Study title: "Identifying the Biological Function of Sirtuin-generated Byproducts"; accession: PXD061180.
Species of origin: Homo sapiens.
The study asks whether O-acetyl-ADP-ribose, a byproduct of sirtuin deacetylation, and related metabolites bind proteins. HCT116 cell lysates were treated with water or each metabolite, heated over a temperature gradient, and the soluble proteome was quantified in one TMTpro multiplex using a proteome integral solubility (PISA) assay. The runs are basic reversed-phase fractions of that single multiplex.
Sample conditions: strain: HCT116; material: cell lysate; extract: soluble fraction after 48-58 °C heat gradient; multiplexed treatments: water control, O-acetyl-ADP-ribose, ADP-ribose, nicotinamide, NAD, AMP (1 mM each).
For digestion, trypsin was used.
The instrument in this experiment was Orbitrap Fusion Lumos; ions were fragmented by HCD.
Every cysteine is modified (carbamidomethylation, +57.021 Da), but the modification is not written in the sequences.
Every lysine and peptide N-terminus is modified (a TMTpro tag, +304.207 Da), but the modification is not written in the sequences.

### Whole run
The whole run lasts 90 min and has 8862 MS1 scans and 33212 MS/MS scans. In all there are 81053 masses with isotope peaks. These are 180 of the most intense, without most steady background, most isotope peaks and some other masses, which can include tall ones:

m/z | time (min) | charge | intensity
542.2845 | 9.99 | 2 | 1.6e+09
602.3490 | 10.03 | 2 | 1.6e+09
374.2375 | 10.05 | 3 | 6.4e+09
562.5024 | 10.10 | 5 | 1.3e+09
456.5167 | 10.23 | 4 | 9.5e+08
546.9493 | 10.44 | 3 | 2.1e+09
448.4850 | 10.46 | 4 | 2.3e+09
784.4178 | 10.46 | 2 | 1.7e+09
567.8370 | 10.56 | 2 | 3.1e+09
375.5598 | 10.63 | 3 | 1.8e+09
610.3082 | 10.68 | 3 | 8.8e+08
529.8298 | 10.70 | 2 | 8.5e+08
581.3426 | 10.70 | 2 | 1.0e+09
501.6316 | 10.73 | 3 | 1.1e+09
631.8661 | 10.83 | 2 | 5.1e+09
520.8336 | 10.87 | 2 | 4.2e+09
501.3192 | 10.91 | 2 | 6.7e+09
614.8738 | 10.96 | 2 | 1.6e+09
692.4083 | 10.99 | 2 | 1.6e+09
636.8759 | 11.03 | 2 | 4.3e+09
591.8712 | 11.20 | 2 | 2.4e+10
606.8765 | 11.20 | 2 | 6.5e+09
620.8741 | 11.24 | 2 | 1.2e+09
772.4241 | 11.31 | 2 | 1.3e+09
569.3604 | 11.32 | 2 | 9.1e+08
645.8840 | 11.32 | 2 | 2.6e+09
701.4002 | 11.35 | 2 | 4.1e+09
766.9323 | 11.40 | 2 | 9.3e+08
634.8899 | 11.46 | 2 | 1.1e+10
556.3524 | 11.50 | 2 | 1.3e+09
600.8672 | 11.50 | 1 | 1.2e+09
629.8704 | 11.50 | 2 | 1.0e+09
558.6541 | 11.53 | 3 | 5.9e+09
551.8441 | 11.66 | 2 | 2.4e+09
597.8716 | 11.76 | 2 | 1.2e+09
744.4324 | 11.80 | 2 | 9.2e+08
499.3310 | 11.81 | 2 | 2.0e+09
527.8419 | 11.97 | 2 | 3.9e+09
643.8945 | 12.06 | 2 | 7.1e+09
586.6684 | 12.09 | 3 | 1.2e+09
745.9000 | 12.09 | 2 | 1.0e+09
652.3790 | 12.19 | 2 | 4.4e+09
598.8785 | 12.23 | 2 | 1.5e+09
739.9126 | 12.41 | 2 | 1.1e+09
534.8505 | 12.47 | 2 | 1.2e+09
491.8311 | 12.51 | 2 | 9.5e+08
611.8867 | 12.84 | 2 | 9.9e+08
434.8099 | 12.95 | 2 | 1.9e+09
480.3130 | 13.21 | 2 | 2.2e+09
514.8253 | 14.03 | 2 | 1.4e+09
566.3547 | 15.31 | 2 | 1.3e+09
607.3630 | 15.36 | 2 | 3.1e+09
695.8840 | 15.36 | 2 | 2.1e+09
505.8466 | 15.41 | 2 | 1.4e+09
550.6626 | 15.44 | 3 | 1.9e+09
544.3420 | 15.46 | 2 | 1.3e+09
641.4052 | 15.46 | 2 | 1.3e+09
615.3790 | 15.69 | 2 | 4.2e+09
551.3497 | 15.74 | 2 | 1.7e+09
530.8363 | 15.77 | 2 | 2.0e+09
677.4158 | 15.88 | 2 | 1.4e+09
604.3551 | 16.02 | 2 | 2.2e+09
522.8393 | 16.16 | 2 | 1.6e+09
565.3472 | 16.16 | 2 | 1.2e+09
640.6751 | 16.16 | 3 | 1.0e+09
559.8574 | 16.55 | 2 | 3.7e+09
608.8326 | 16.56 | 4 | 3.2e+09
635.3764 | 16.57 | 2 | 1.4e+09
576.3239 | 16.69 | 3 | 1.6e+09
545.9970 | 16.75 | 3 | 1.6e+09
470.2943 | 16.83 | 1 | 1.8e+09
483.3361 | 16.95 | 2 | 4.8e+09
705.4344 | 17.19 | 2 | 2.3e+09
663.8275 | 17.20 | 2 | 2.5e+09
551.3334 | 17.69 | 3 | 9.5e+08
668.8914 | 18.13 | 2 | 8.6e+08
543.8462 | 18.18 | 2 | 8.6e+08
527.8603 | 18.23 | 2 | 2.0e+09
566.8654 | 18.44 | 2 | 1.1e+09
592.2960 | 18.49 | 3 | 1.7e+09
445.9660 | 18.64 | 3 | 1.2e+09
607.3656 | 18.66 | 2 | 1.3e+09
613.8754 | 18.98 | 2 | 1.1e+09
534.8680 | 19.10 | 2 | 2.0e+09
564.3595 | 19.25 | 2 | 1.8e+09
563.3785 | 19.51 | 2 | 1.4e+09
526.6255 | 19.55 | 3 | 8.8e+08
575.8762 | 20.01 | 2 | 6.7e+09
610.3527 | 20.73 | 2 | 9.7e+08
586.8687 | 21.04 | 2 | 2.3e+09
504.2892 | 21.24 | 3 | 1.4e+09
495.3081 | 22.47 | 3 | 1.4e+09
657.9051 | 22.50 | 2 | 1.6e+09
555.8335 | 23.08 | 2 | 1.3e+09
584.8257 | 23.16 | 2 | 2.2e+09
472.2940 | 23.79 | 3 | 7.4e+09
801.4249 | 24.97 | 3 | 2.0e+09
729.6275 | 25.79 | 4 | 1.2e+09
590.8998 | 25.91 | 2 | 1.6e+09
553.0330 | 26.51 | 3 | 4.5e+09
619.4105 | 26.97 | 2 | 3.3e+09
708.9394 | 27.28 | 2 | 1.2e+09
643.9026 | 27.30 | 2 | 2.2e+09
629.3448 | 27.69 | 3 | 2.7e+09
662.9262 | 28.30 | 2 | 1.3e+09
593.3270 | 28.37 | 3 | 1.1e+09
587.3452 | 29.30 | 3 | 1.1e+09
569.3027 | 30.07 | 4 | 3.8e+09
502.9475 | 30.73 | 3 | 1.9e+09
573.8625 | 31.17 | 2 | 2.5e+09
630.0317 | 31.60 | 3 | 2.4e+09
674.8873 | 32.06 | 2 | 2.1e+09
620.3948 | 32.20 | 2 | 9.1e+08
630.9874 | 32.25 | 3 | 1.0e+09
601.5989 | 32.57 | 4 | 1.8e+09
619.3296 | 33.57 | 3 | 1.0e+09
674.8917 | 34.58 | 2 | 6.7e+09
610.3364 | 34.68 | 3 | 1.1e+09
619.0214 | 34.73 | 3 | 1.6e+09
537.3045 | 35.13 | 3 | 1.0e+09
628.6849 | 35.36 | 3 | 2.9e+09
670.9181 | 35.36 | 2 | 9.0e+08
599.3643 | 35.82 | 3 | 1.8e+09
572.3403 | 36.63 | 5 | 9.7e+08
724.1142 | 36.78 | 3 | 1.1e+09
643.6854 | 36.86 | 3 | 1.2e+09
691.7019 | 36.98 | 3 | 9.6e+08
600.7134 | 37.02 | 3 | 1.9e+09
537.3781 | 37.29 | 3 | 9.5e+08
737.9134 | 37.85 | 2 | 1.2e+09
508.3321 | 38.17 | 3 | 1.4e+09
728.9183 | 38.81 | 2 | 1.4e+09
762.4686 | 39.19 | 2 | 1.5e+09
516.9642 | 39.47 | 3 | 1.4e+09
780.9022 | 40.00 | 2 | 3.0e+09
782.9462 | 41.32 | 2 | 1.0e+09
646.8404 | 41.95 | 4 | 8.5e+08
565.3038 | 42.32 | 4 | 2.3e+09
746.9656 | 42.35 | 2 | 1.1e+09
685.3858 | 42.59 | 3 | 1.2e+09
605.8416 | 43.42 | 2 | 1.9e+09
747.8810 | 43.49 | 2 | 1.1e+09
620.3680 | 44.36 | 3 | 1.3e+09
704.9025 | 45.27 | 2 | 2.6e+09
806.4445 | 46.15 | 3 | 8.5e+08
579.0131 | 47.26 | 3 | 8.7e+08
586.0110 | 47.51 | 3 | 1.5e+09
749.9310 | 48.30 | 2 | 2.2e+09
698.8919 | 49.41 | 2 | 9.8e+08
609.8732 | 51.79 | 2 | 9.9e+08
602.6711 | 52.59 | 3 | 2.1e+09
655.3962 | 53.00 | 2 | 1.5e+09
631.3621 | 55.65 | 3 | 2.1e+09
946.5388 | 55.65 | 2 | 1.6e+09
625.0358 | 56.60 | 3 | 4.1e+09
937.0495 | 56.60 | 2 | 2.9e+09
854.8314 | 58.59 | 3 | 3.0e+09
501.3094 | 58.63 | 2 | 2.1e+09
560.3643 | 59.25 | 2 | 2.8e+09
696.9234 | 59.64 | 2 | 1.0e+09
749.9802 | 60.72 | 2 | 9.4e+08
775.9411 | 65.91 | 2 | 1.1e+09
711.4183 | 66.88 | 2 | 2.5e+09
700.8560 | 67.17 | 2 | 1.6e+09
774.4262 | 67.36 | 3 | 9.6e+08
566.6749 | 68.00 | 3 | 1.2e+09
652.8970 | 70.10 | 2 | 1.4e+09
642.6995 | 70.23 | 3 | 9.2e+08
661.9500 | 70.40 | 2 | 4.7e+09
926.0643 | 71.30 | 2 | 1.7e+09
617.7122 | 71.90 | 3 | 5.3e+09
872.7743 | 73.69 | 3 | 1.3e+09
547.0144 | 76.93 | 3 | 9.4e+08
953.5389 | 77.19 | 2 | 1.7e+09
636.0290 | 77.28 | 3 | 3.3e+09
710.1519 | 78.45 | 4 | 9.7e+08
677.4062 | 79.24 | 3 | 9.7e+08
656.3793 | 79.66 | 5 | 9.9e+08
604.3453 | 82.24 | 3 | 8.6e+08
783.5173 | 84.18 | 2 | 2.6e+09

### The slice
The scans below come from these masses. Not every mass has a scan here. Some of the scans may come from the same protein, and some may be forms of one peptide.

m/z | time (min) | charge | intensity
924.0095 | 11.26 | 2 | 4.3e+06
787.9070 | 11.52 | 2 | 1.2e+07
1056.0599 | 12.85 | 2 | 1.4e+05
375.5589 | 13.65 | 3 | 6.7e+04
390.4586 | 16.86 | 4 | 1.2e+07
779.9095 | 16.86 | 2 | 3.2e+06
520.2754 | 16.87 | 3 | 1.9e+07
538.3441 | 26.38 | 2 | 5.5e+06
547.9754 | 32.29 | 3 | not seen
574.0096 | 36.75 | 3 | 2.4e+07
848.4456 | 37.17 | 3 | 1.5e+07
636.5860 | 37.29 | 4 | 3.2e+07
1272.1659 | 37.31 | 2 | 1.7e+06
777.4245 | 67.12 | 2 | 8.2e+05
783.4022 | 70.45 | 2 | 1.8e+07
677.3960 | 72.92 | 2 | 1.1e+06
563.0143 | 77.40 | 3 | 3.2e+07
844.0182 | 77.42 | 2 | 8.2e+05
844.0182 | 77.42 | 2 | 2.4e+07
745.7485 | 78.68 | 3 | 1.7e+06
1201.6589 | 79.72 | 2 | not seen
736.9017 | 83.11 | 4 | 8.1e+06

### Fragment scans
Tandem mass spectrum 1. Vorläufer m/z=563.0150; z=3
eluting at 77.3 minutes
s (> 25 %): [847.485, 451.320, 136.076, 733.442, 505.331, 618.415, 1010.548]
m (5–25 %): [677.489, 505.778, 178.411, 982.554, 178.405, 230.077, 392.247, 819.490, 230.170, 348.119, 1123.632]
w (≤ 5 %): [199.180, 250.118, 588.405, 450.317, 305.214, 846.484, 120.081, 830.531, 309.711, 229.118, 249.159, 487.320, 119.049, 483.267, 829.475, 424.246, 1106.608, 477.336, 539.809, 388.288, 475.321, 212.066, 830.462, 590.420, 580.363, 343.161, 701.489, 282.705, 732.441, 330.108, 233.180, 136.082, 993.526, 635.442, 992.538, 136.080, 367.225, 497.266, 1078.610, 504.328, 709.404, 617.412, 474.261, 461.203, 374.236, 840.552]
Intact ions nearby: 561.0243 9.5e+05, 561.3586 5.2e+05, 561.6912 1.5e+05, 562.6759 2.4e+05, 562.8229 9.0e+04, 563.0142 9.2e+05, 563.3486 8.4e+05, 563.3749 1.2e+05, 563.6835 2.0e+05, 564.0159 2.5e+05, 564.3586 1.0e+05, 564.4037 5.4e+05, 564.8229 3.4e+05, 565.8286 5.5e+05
Ion assignments:
m/z 451.320: y1
m/z 282.705: y2^2
m/z 677.489: y3
m/z 840.552: y4
m/z 392.247: b1
m/z 505.331: b2
m/z 618.415: b3
m/z 733.442: b4
m/z 847.485: b5
m/z 1010.548: b6
m/z 1123.632: b7
m/z 487.320: b2-H2O
m/z 829.475: b5-H2O
m/z 830.462: b5-NH3
m/z 992.538: b6-H2O
m/z 993.526: b6-NH3
m/z 1106.608: b7-NH3
m/z 477.336: a2
m/z 590.420: a3
m/z 819.490: a5
m/z 982.554: a6
m/z 229.118: internal-LD
m/z 230.077: internal-DN
m/z 343.161: internal-LDN
m/z 136.076: immonium Y
m/z 305.214: whole tag
Potential peptides: {"SLLDNYLIK": "99%"}
Source protein: 14-3-3 protein gamma (YWHAG, P61981)

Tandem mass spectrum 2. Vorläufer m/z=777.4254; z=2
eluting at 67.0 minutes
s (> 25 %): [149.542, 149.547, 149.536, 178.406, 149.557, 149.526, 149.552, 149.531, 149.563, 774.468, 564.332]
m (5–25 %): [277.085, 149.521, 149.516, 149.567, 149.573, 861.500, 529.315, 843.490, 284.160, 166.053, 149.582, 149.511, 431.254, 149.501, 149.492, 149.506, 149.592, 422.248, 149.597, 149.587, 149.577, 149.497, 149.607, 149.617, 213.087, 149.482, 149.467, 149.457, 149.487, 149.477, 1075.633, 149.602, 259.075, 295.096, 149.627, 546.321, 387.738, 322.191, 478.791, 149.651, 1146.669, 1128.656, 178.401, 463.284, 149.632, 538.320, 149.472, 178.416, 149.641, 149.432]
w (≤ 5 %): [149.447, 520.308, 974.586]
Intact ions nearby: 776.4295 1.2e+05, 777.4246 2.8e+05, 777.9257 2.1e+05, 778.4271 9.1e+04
Ion assignments:
m/z 166.053: y1
m/z 295.096: y2
m/z 463.284: b2
m/z 564.332: b3
m/z 774.468: b5
m/z 861.500: b6
m/z 974.586: b7
m/z 1075.633: b8
m/z 1146.669: b9
m/z 277.085: y2-H2O
m/z 546.321: b3-H2O
m/z 843.490: b6-H2O
m/z 1128.656: b9-H2O
Potential peptides: {"ASTPISITALEM(ox)": "99%"}
Source protein: Immunoglobulin superfamily member 3 (IGSF3, O75054)

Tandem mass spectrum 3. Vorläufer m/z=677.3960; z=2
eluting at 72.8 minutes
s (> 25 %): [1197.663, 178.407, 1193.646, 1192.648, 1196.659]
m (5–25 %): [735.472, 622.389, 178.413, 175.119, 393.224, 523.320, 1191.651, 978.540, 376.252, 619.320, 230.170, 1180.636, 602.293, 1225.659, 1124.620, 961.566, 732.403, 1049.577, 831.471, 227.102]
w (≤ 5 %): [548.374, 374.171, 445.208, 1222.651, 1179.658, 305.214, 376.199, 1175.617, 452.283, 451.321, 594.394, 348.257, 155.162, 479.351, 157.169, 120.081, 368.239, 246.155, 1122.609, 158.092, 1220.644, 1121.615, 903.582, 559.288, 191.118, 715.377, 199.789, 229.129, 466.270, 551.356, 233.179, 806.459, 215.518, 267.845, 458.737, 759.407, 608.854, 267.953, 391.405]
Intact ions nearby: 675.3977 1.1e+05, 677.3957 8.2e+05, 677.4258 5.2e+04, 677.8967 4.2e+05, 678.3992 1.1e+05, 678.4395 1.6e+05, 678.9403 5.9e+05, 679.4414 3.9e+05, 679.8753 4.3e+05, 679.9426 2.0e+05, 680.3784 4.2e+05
Ion assignments:
m/z 175.119: y1
m/z 246.155: y2
m/z 393.224: y3
m/z 619.320: y5
m/z 732.403: y6
m/z 831.471: y7
m/z 978.540: y8
m/z 376.252: b1
m/z 523.320: b2
m/z 622.389: b3
m/z 735.472: b4
m/z 961.566: b6
m/z 158.092: y1-NH3
m/z 229.129: y2-NH3
m/z 376.199: y3-NH3
m/z 602.293: y5-NH3
m/z 715.377: y6-NH3
m/z 348.257: a1
m/z 594.394: a3
m/z 374.171: internal-PEF
m/z 445.208: internal-PEFA
m/z 120.081: immonium F
m/z 305.214: whole tag
Potential peptides: {"AFVLPEFAR": "99%"}
Source protein: Spermidine synthase (SRM, P19623)

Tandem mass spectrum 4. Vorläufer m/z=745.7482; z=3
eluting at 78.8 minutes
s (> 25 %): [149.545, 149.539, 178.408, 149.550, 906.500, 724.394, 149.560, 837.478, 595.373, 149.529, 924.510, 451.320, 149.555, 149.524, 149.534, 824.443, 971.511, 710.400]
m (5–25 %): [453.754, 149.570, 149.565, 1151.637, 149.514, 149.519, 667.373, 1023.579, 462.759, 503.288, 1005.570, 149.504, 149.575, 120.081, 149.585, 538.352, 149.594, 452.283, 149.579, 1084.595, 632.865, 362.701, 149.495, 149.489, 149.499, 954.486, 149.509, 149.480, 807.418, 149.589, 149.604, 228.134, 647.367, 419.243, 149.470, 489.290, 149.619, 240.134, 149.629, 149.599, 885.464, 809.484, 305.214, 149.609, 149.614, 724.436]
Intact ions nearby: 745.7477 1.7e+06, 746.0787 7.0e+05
Ion assignments:
m/z 451.320: y1
m/z 538.352: y2
m/z 595.373: y3
m/z 710.400: y4
m/z 824.443: y5
m/z 971.511: y6
m/z 1084.595: y7
m/z 452.283: b1
m/z 667.373: b3
m/z 724.394: b4
m/z 837.478: b5
m/z 924.510: b6
m/z 1023.579: b7
m/z 1151.637: b8
m/z 807.418: y5-NH3
m/z 954.486: y6-NH3
m/z 906.500: b6-H2O
m/z 1005.570: b7-H2O
m/z 809.484: a5
m/z 120.081: immonium F
m/z 305.214: whole tag
Potential peptides: {"FSQGLSVQLFNDGSK": "99%"}
Source protein: Phosphoacetylglucosamine mutase (PGM3, O95394)

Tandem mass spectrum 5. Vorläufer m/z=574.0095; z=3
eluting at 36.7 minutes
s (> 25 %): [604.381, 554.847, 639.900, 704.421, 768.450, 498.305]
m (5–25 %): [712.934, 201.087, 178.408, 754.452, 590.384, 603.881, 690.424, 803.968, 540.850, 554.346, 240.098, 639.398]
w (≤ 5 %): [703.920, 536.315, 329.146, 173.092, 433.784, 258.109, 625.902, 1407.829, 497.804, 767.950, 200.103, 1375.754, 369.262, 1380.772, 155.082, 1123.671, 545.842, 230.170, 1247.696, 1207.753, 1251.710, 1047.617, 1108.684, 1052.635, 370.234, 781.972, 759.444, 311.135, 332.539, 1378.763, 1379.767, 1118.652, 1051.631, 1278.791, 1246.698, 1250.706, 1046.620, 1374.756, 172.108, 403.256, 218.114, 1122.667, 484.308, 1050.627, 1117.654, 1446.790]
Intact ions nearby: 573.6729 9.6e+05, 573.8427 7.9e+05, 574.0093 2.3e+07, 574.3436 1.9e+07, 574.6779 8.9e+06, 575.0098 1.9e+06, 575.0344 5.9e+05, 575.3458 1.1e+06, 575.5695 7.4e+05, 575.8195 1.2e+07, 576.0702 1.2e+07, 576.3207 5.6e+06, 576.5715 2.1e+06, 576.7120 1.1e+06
Ion assignments: none
Potential peptides: unassigned

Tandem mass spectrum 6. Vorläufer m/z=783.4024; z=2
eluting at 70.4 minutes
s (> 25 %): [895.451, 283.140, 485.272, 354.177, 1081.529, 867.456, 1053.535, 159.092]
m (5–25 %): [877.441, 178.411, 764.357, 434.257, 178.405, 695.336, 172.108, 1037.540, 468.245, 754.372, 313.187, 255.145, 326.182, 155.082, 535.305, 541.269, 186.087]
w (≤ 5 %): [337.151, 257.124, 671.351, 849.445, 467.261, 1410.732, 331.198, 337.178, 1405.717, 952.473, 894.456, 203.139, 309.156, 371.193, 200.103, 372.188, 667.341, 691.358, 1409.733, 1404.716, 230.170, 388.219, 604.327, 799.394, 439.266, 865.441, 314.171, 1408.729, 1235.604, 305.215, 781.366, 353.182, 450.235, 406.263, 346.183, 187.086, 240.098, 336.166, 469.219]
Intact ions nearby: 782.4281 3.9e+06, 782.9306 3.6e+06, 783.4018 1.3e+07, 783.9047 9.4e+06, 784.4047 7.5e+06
Ion assignments:
m/z 203.139: y2
m/z 331.198: y3
m/z 388.219: y4
m/z 485.272: y5
m/z 671.351: y6
m/z 434.257: b1
m/z 535.305: b2
m/z 695.336: b3
m/z 895.451: b5
m/z 1081.529: b6
m/z 1235.604: b8
m/z 313.187: y3-H2O
m/z 314.171: y3-NH3
m/z 371.193: y4-NH3
m/z 468.245: y5-NH3
m/z 764.357: b4-H2O
m/z 877.441: b5-H2O
m/z 406.263: a1
m/z 667.341: a3
m/z 867.456: a5
m/z 1053.535: a6
m/z 155.082: internal-PG
m/z 172.108: internal-QA-CO
m/z 186.087: internal-GQ
m/z 200.103: internal-QA
m/z 257.124: internal-GQA
m/z 283.140: internal-PGQ
m/z 354.177: internal-PGQA
m/z 469.219: internal-WPGQ
m/z 159.092: immonium W
m/z 305.215: whole tag
Potential peptides: {"ETCSLWPGQAL": "99%"}
Source protein: Spermidine synthase (SRM, P19623)

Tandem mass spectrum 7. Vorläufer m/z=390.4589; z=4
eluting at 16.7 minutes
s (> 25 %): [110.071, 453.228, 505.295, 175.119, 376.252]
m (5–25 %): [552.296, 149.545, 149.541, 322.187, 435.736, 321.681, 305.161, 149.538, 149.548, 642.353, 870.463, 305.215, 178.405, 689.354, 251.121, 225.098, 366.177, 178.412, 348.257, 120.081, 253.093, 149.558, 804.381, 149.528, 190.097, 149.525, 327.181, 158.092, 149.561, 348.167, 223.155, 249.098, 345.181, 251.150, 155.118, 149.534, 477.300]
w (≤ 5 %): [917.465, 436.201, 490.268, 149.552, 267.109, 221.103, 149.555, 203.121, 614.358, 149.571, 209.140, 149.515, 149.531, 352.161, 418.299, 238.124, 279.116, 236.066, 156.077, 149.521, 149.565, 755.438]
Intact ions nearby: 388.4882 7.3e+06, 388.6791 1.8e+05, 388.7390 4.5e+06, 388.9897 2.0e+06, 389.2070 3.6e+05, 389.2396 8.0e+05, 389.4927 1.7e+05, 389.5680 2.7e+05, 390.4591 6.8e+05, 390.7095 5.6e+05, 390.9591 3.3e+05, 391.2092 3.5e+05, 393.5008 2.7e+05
Ion assignments:
m/z 175.119: y1
m/z 322.187: y2
m/z 453.228: y3
m/z 552.296: y4
m/z 689.354: y5
m/z 345.181: y5^2
m/z 804.381: y6
m/z 917.465: y7
m/z 376.252: b1
m/z 505.295: b2
m/z 642.353: b3
m/z 321.681: b3^2
m/z 755.438: b4
m/z 870.463: b5
m/z 435.736: b5^2
m/z 158.092: y1-NH3
m/z 305.161: y2-NH3
m/z 436.201: y3-NH3
m/z 348.257: a1
m/z 477.300: a2
m/z 614.358: a3
m/z 223.155: internal-HL-CO
m/z 225.098: internal-DH-CO
m/z 249.098: internal-EH-H2O
m/z 251.121: internal-MF-CO
m/z 251.150: internal-HL
m/z 253.093: internal-DH
m/z 267.109: internal-EH
m/z 279.116: internal-MF
m/z 352.161: internal-DHV
m/z 366.177: internal-HLD
m/z 110.071: immonium H
m/z 120.081: immonium F
m/z 305.215: whole tag
Potential peptides: {"AEHLDHVMFR": "99%"}
Source protein: Phosphoacetylglucosamine mutase (PGM3, O95394)

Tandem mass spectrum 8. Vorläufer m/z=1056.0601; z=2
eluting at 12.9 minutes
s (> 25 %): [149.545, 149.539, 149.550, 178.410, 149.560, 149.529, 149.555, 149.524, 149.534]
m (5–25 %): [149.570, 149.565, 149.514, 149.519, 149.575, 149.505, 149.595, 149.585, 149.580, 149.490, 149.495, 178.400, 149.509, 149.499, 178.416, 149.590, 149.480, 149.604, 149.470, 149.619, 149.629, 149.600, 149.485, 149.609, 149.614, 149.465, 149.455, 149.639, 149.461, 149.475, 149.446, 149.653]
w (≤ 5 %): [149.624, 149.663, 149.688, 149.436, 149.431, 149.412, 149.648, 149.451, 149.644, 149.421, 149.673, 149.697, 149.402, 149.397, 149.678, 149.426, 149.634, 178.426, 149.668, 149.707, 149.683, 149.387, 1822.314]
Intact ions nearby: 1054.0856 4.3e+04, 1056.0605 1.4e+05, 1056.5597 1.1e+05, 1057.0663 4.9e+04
Ion assignments: none
Potential peptides: {"QLSGQSTSSDTTYK": "60%"}
Source protein: Transcription factor 20 (TCF20, Q9UGU0), if the peptide is right

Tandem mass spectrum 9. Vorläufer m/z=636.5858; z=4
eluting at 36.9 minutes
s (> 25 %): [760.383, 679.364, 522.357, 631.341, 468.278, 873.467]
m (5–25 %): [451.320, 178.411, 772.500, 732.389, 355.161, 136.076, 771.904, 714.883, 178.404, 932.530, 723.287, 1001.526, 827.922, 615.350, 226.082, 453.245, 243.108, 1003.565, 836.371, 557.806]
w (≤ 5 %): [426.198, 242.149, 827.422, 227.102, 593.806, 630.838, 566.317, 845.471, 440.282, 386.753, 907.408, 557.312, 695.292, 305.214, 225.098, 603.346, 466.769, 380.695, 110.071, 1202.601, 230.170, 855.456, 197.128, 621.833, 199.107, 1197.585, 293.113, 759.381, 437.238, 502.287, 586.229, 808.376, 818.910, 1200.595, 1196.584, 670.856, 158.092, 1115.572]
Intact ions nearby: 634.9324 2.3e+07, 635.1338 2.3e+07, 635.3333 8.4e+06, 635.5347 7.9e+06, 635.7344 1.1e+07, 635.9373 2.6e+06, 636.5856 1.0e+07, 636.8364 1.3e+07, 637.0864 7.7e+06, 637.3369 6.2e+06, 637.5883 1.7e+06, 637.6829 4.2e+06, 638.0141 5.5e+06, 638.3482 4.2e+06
Ion assignments:
m/z 451.320: y1
m/z 522.357: y2
m/z 772.500: y4
m/z 386.753: y4^2
m/z 932.530: y5
m/z 466.769: y5^2
m/z 1003.565: y6
m/z 502.287: y6^2
m/z 566.317: y7^2
m/z 630.838: y8^2
m/z 679.364: y9^2
m/z 453.245: y9^3
m/z 714.883: y10^2
m/z 771.904: y11^2
m/z 468.278: b1
m/z 631.341: b2
m/z 760.383: b3
m/z 873.467: b4
m/z 1001.526: b5
m/z 1115.572: b6
m/z 557.806: y7-NH3^2
m/z 621.833: y8-H2O^2
m/z 670.856: y9-NH3^2
m/z 827.422: y12-NH3^2
m/z 855.456: b4-H2O
m/z 440.282: a1
m/z 603.346: a2
m/z 732.389: a3
m/z 845.471: a4
m/z 199.107: internal-PE-CO
m/z 227.102: internal-PE
m/z 242.149: internal-IQ
m/z 243.108: internal-QN
m/z 293.113: internal-YE
m/z 355.161: internal-PEQ
m/z 426.198: internal-APEQ
m/z 586.229: internal-PEQAC
m/z 723.287: internal-PEQACH
m/z 110.071: immonium H
m/z 136.076: immonium Y
m/z 305.214: whole tag
m/z 827.922: y12-NH3^2+i
Potential peptides: {"YYEIQNAPEQACHLAK": "99%"}
Source protein: 14-3-3 protein gamma (YWHAG, P61981)

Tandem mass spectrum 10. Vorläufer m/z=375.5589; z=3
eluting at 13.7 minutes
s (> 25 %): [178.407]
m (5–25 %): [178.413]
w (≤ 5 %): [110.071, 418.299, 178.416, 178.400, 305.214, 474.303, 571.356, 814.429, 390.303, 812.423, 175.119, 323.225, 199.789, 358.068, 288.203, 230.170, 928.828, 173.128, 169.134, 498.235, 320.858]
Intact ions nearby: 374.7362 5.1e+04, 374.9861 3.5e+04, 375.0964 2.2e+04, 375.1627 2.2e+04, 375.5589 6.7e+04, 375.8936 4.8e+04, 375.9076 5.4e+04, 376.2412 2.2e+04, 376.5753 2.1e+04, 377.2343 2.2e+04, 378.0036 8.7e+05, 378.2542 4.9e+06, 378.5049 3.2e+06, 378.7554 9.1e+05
Ion assignments: none
Potential peptides: unassigned

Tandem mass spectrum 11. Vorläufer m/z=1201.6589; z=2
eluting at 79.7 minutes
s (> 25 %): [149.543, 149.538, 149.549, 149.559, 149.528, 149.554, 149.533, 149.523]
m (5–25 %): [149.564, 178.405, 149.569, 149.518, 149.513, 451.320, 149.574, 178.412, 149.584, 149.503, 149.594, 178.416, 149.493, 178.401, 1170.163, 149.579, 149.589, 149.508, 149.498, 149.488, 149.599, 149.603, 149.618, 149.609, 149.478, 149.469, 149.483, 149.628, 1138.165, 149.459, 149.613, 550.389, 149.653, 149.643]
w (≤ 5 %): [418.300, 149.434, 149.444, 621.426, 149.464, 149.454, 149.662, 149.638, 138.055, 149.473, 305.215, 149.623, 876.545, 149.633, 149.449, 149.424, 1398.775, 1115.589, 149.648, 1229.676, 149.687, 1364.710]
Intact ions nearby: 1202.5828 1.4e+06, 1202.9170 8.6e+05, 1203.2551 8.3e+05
Ion assignments:
m/z 451.320: y1
m/z 550.389: y2
m/z 621.426: y3
m/z 418.300: b1
m/z 876.545: y6-CH4SO
m/z 1115.589: b7-CH4SO
m/z 1398.775: b10-CH4SO
m/z 305.215: whole tag
Potential peptides: {"LEEM(ox)INELAVAM(ox)TAVK": "90%"}
Source protein: Transmembrane emp24 domain-containing protein 2 (TMED2, Q15363)

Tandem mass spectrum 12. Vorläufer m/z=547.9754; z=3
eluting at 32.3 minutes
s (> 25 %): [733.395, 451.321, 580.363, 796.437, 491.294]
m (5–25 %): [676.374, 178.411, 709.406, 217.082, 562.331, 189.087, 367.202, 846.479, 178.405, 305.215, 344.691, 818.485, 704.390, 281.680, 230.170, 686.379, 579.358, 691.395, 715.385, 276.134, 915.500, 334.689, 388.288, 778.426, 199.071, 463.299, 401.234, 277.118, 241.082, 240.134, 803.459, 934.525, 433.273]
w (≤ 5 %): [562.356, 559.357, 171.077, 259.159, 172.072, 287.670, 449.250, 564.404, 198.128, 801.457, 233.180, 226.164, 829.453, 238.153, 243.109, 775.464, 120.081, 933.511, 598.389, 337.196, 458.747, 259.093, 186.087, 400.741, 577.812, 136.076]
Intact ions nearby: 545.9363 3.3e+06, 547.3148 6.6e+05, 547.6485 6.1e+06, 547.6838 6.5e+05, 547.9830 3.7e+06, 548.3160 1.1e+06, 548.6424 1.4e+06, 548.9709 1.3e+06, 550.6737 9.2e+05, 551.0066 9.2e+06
Ion assignments: none
Potential peptides: unidentified

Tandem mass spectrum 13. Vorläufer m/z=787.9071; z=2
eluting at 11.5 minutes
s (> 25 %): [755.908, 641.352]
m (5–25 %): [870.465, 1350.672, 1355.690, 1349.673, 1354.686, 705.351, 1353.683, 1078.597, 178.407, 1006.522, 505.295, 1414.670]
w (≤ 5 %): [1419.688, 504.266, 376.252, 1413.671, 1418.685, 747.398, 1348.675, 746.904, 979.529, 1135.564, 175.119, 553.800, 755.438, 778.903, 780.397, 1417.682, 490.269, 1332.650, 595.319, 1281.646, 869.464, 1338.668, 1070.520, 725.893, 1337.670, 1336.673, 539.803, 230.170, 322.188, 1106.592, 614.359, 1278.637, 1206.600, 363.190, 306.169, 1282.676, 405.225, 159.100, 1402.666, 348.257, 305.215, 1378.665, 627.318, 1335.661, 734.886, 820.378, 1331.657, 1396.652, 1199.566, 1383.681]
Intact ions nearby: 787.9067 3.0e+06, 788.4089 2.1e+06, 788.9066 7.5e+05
Against scan 7, the neutral mass is about 15.99 Da heavier. Recurring here: scan 7's b1, b2, b4, b5, y1 and y2. Moved by the same mass: scan 7's y5 to 705.351, y6 to 820.378.
Ion assignments:
m/z 175.119: y1
m/z 322.188: y2
m/z 705.351: y5
m/z 820.378: y6
m/z 1070.520: y8
m/z 1199.566: y9
m/z 376.252: b1
m/z 505.295: b2
m/z 755.438: b4
m/z 870.465: b5
m/z 504.266: b6^2
m/z 1106.592: b7
m/z 553.800: b7^2
m/z 627.318: b8^2
m/z 405.225: y3-CH4SO
m/z 641.352: y5-CH4SO
m/z 869.464: y7-CH4SO
m/z 1006.522: y8-CH4SO
m/z 1135.564: y9-CH4SO
m/z 348.257: a1
m/z 614.359: a3
m/z 1078.597: a7
m/z 755.908: precursor-CH4SO^2
m/z 778.903: precursor-H2O^2
m/z 305.215: whole tag
Potential peptides: {"AEHLDHVM(ox)FR": "99%"}
Source protein: Phosphoacetylglucosamine mutase (PGM3, O95394)

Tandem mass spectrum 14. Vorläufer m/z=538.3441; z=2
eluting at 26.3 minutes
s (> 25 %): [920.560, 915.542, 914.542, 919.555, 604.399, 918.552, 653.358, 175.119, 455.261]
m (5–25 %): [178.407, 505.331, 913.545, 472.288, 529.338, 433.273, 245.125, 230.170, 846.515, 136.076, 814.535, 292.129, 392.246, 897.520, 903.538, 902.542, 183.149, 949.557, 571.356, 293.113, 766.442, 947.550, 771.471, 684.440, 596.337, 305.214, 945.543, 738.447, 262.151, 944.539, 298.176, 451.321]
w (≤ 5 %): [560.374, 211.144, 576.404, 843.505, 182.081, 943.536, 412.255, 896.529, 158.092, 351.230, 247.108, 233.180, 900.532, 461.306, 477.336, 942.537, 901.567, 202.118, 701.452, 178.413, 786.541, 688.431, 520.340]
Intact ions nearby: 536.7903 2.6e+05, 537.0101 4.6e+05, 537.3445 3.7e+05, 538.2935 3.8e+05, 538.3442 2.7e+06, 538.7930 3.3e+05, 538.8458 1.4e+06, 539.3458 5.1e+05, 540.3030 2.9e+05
Ion assignments:
m/z 175.119: y1
m/z 262.151: y2
m/z 472.288: y4
m/z 571.356: y5
m/z 684.440: y6
m/z 392.246: b1
m/z 505.331: b2
m/z 604.399: b3
m/z 701.452: b4
m/z 814.535: b5
m/z 901.567: b6
m/z 158.092: y1-NH3
m/z 245.125: y2-NH3
m/z 455.261: y4-NH3
m/z 477.336: a2
m/z 576.404: a3
m/z 786.541: a5
m/z 529.338: precursor-H2O^2
m/z 298.176: internal-PIS
m/z 305.214: whole tag
Potential peptides: {"SIVPISR": "98%"}
Source protein: Protein XRP2 (RP2, O75695)

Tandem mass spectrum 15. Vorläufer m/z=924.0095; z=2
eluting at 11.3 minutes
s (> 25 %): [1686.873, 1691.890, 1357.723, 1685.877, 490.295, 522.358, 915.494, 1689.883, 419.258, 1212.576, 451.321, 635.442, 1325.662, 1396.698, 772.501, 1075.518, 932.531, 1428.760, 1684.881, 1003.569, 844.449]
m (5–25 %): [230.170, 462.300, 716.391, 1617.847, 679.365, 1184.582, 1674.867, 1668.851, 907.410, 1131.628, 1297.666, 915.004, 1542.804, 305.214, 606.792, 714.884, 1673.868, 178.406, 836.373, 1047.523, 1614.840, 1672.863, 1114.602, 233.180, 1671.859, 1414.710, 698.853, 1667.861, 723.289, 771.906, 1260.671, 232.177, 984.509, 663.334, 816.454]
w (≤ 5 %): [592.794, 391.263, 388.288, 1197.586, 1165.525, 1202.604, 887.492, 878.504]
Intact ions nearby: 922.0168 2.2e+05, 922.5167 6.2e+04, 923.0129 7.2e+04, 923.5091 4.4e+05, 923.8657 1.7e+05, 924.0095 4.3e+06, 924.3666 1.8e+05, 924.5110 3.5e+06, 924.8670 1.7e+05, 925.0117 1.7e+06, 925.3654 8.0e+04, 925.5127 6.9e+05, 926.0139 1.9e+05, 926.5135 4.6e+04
Against scan 9, the neutral mass is about 696.31 Da lighter. Recurring here: that scan's y1, y2, y4, y5, y6, y9^2 and y10^2. Shifted by that mass: scan 9's b6 to 419.258 (b1 here).
Ion assignments:
m/z 451.321: y1
m/z 522.358: y2
m/z 635.442: y3
m/z 772.501: y4
m/z 932.531: y5
m/z 1003.569: y6
m/z 1131.628: y7
m/z 1260.671: y8
m/z 1357.723: y9
m/z 679.365: y9^2
m/z 1428.760: y10
m/z 714.884: y10^2
m/z 419.258: b1
m/z 490.295: b2
m/z 716.391: b4
m/z 844.449: b5
m/z 915.494: b6
m/z 1075.518: b7
m/z 1212.576: b8
m/z 606.792: b8^2
m/z 1325.662: b9
m/z 663.334: b9^2
m/z 1396.698: b10
m/z 698.853: b10^2
m/z 1114.602: y7-NH3
m/z 391.263: a1
m/z 462.300: a2
m/z 816.454: a5
m/z 887.492: a6
m/z 1047.523: a7
m/z 1184.582: a8
m/z 1297.666: a9
m/z 915.004: precursor-H2O^2
m/z 723.289: internal-PEQACH
m/z 305.214: whole tag
Potential peptides: {"NAPEQACHLAK": "99%"}
Source protein: 14-3-3 protein gamma (YWHAG, P61981)

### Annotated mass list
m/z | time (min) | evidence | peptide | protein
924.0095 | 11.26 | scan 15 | NAPEQACHLAK | YWHAG
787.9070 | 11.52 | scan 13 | AEHLDHVM(ox)FR | PGM3
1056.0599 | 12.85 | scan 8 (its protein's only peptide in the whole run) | QLSGQSTSSDTTYK (uncertain) | TCF20, if the peptide is right (rests on one peptide)
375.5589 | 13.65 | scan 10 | unassigned | -
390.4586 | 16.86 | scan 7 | AEHLDHVMFR | PGM3
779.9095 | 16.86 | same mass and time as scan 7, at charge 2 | AEHLDHVMFR | PGM3
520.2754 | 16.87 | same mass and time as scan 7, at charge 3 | AEHLDHVMFR | PGM3
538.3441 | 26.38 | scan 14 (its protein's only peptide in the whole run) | SIVPISR | RP2 (rests on one peptide)
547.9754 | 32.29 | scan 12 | unassigned | -
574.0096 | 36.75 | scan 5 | unassigned | -
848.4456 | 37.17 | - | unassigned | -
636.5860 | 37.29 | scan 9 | YYEIQNAPEQACHLAK | YWHAG
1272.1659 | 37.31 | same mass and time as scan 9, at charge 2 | YYEIQNAPEQACHLAK | YWHAG
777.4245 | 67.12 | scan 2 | ASTPISITALEM(ox) | IGSF3
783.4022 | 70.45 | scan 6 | ETCSLWPGQAL | SRM
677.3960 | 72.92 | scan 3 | AFVLPEFAR | SRM
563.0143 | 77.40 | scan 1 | SLLDNYLIK | YWHAG
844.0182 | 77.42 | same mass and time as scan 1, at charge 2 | SLLDNYLIK | YWHAG
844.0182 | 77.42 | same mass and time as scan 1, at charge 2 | SLLDNYLIK | YWHAG
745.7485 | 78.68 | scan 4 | FSQGLSVQLFNDGSK | PGM3
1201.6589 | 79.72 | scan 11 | LEEM(ox)INELAVAM(ox)TAVK | TMED2
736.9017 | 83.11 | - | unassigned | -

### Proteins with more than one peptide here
- Scans 1, 9 and 15: 3 peptides of 14-3-3 protein gamma (YWHAG, P61981). These scans cover residues 102-110 and 183-198 of its 247 residues.
- Scans 3 and 6: 2 peptides of Spermidine synthase (SRM, P19623). These scans cover residues 23-33 and 287-295 of its 302 residues.
- Scans 4, 7 and 13: 2 peptides of Phosphoacetylglucosamine mutase (PGM3, O95394). These scans cover residues 32-41 and 228-242 of its 542 residues.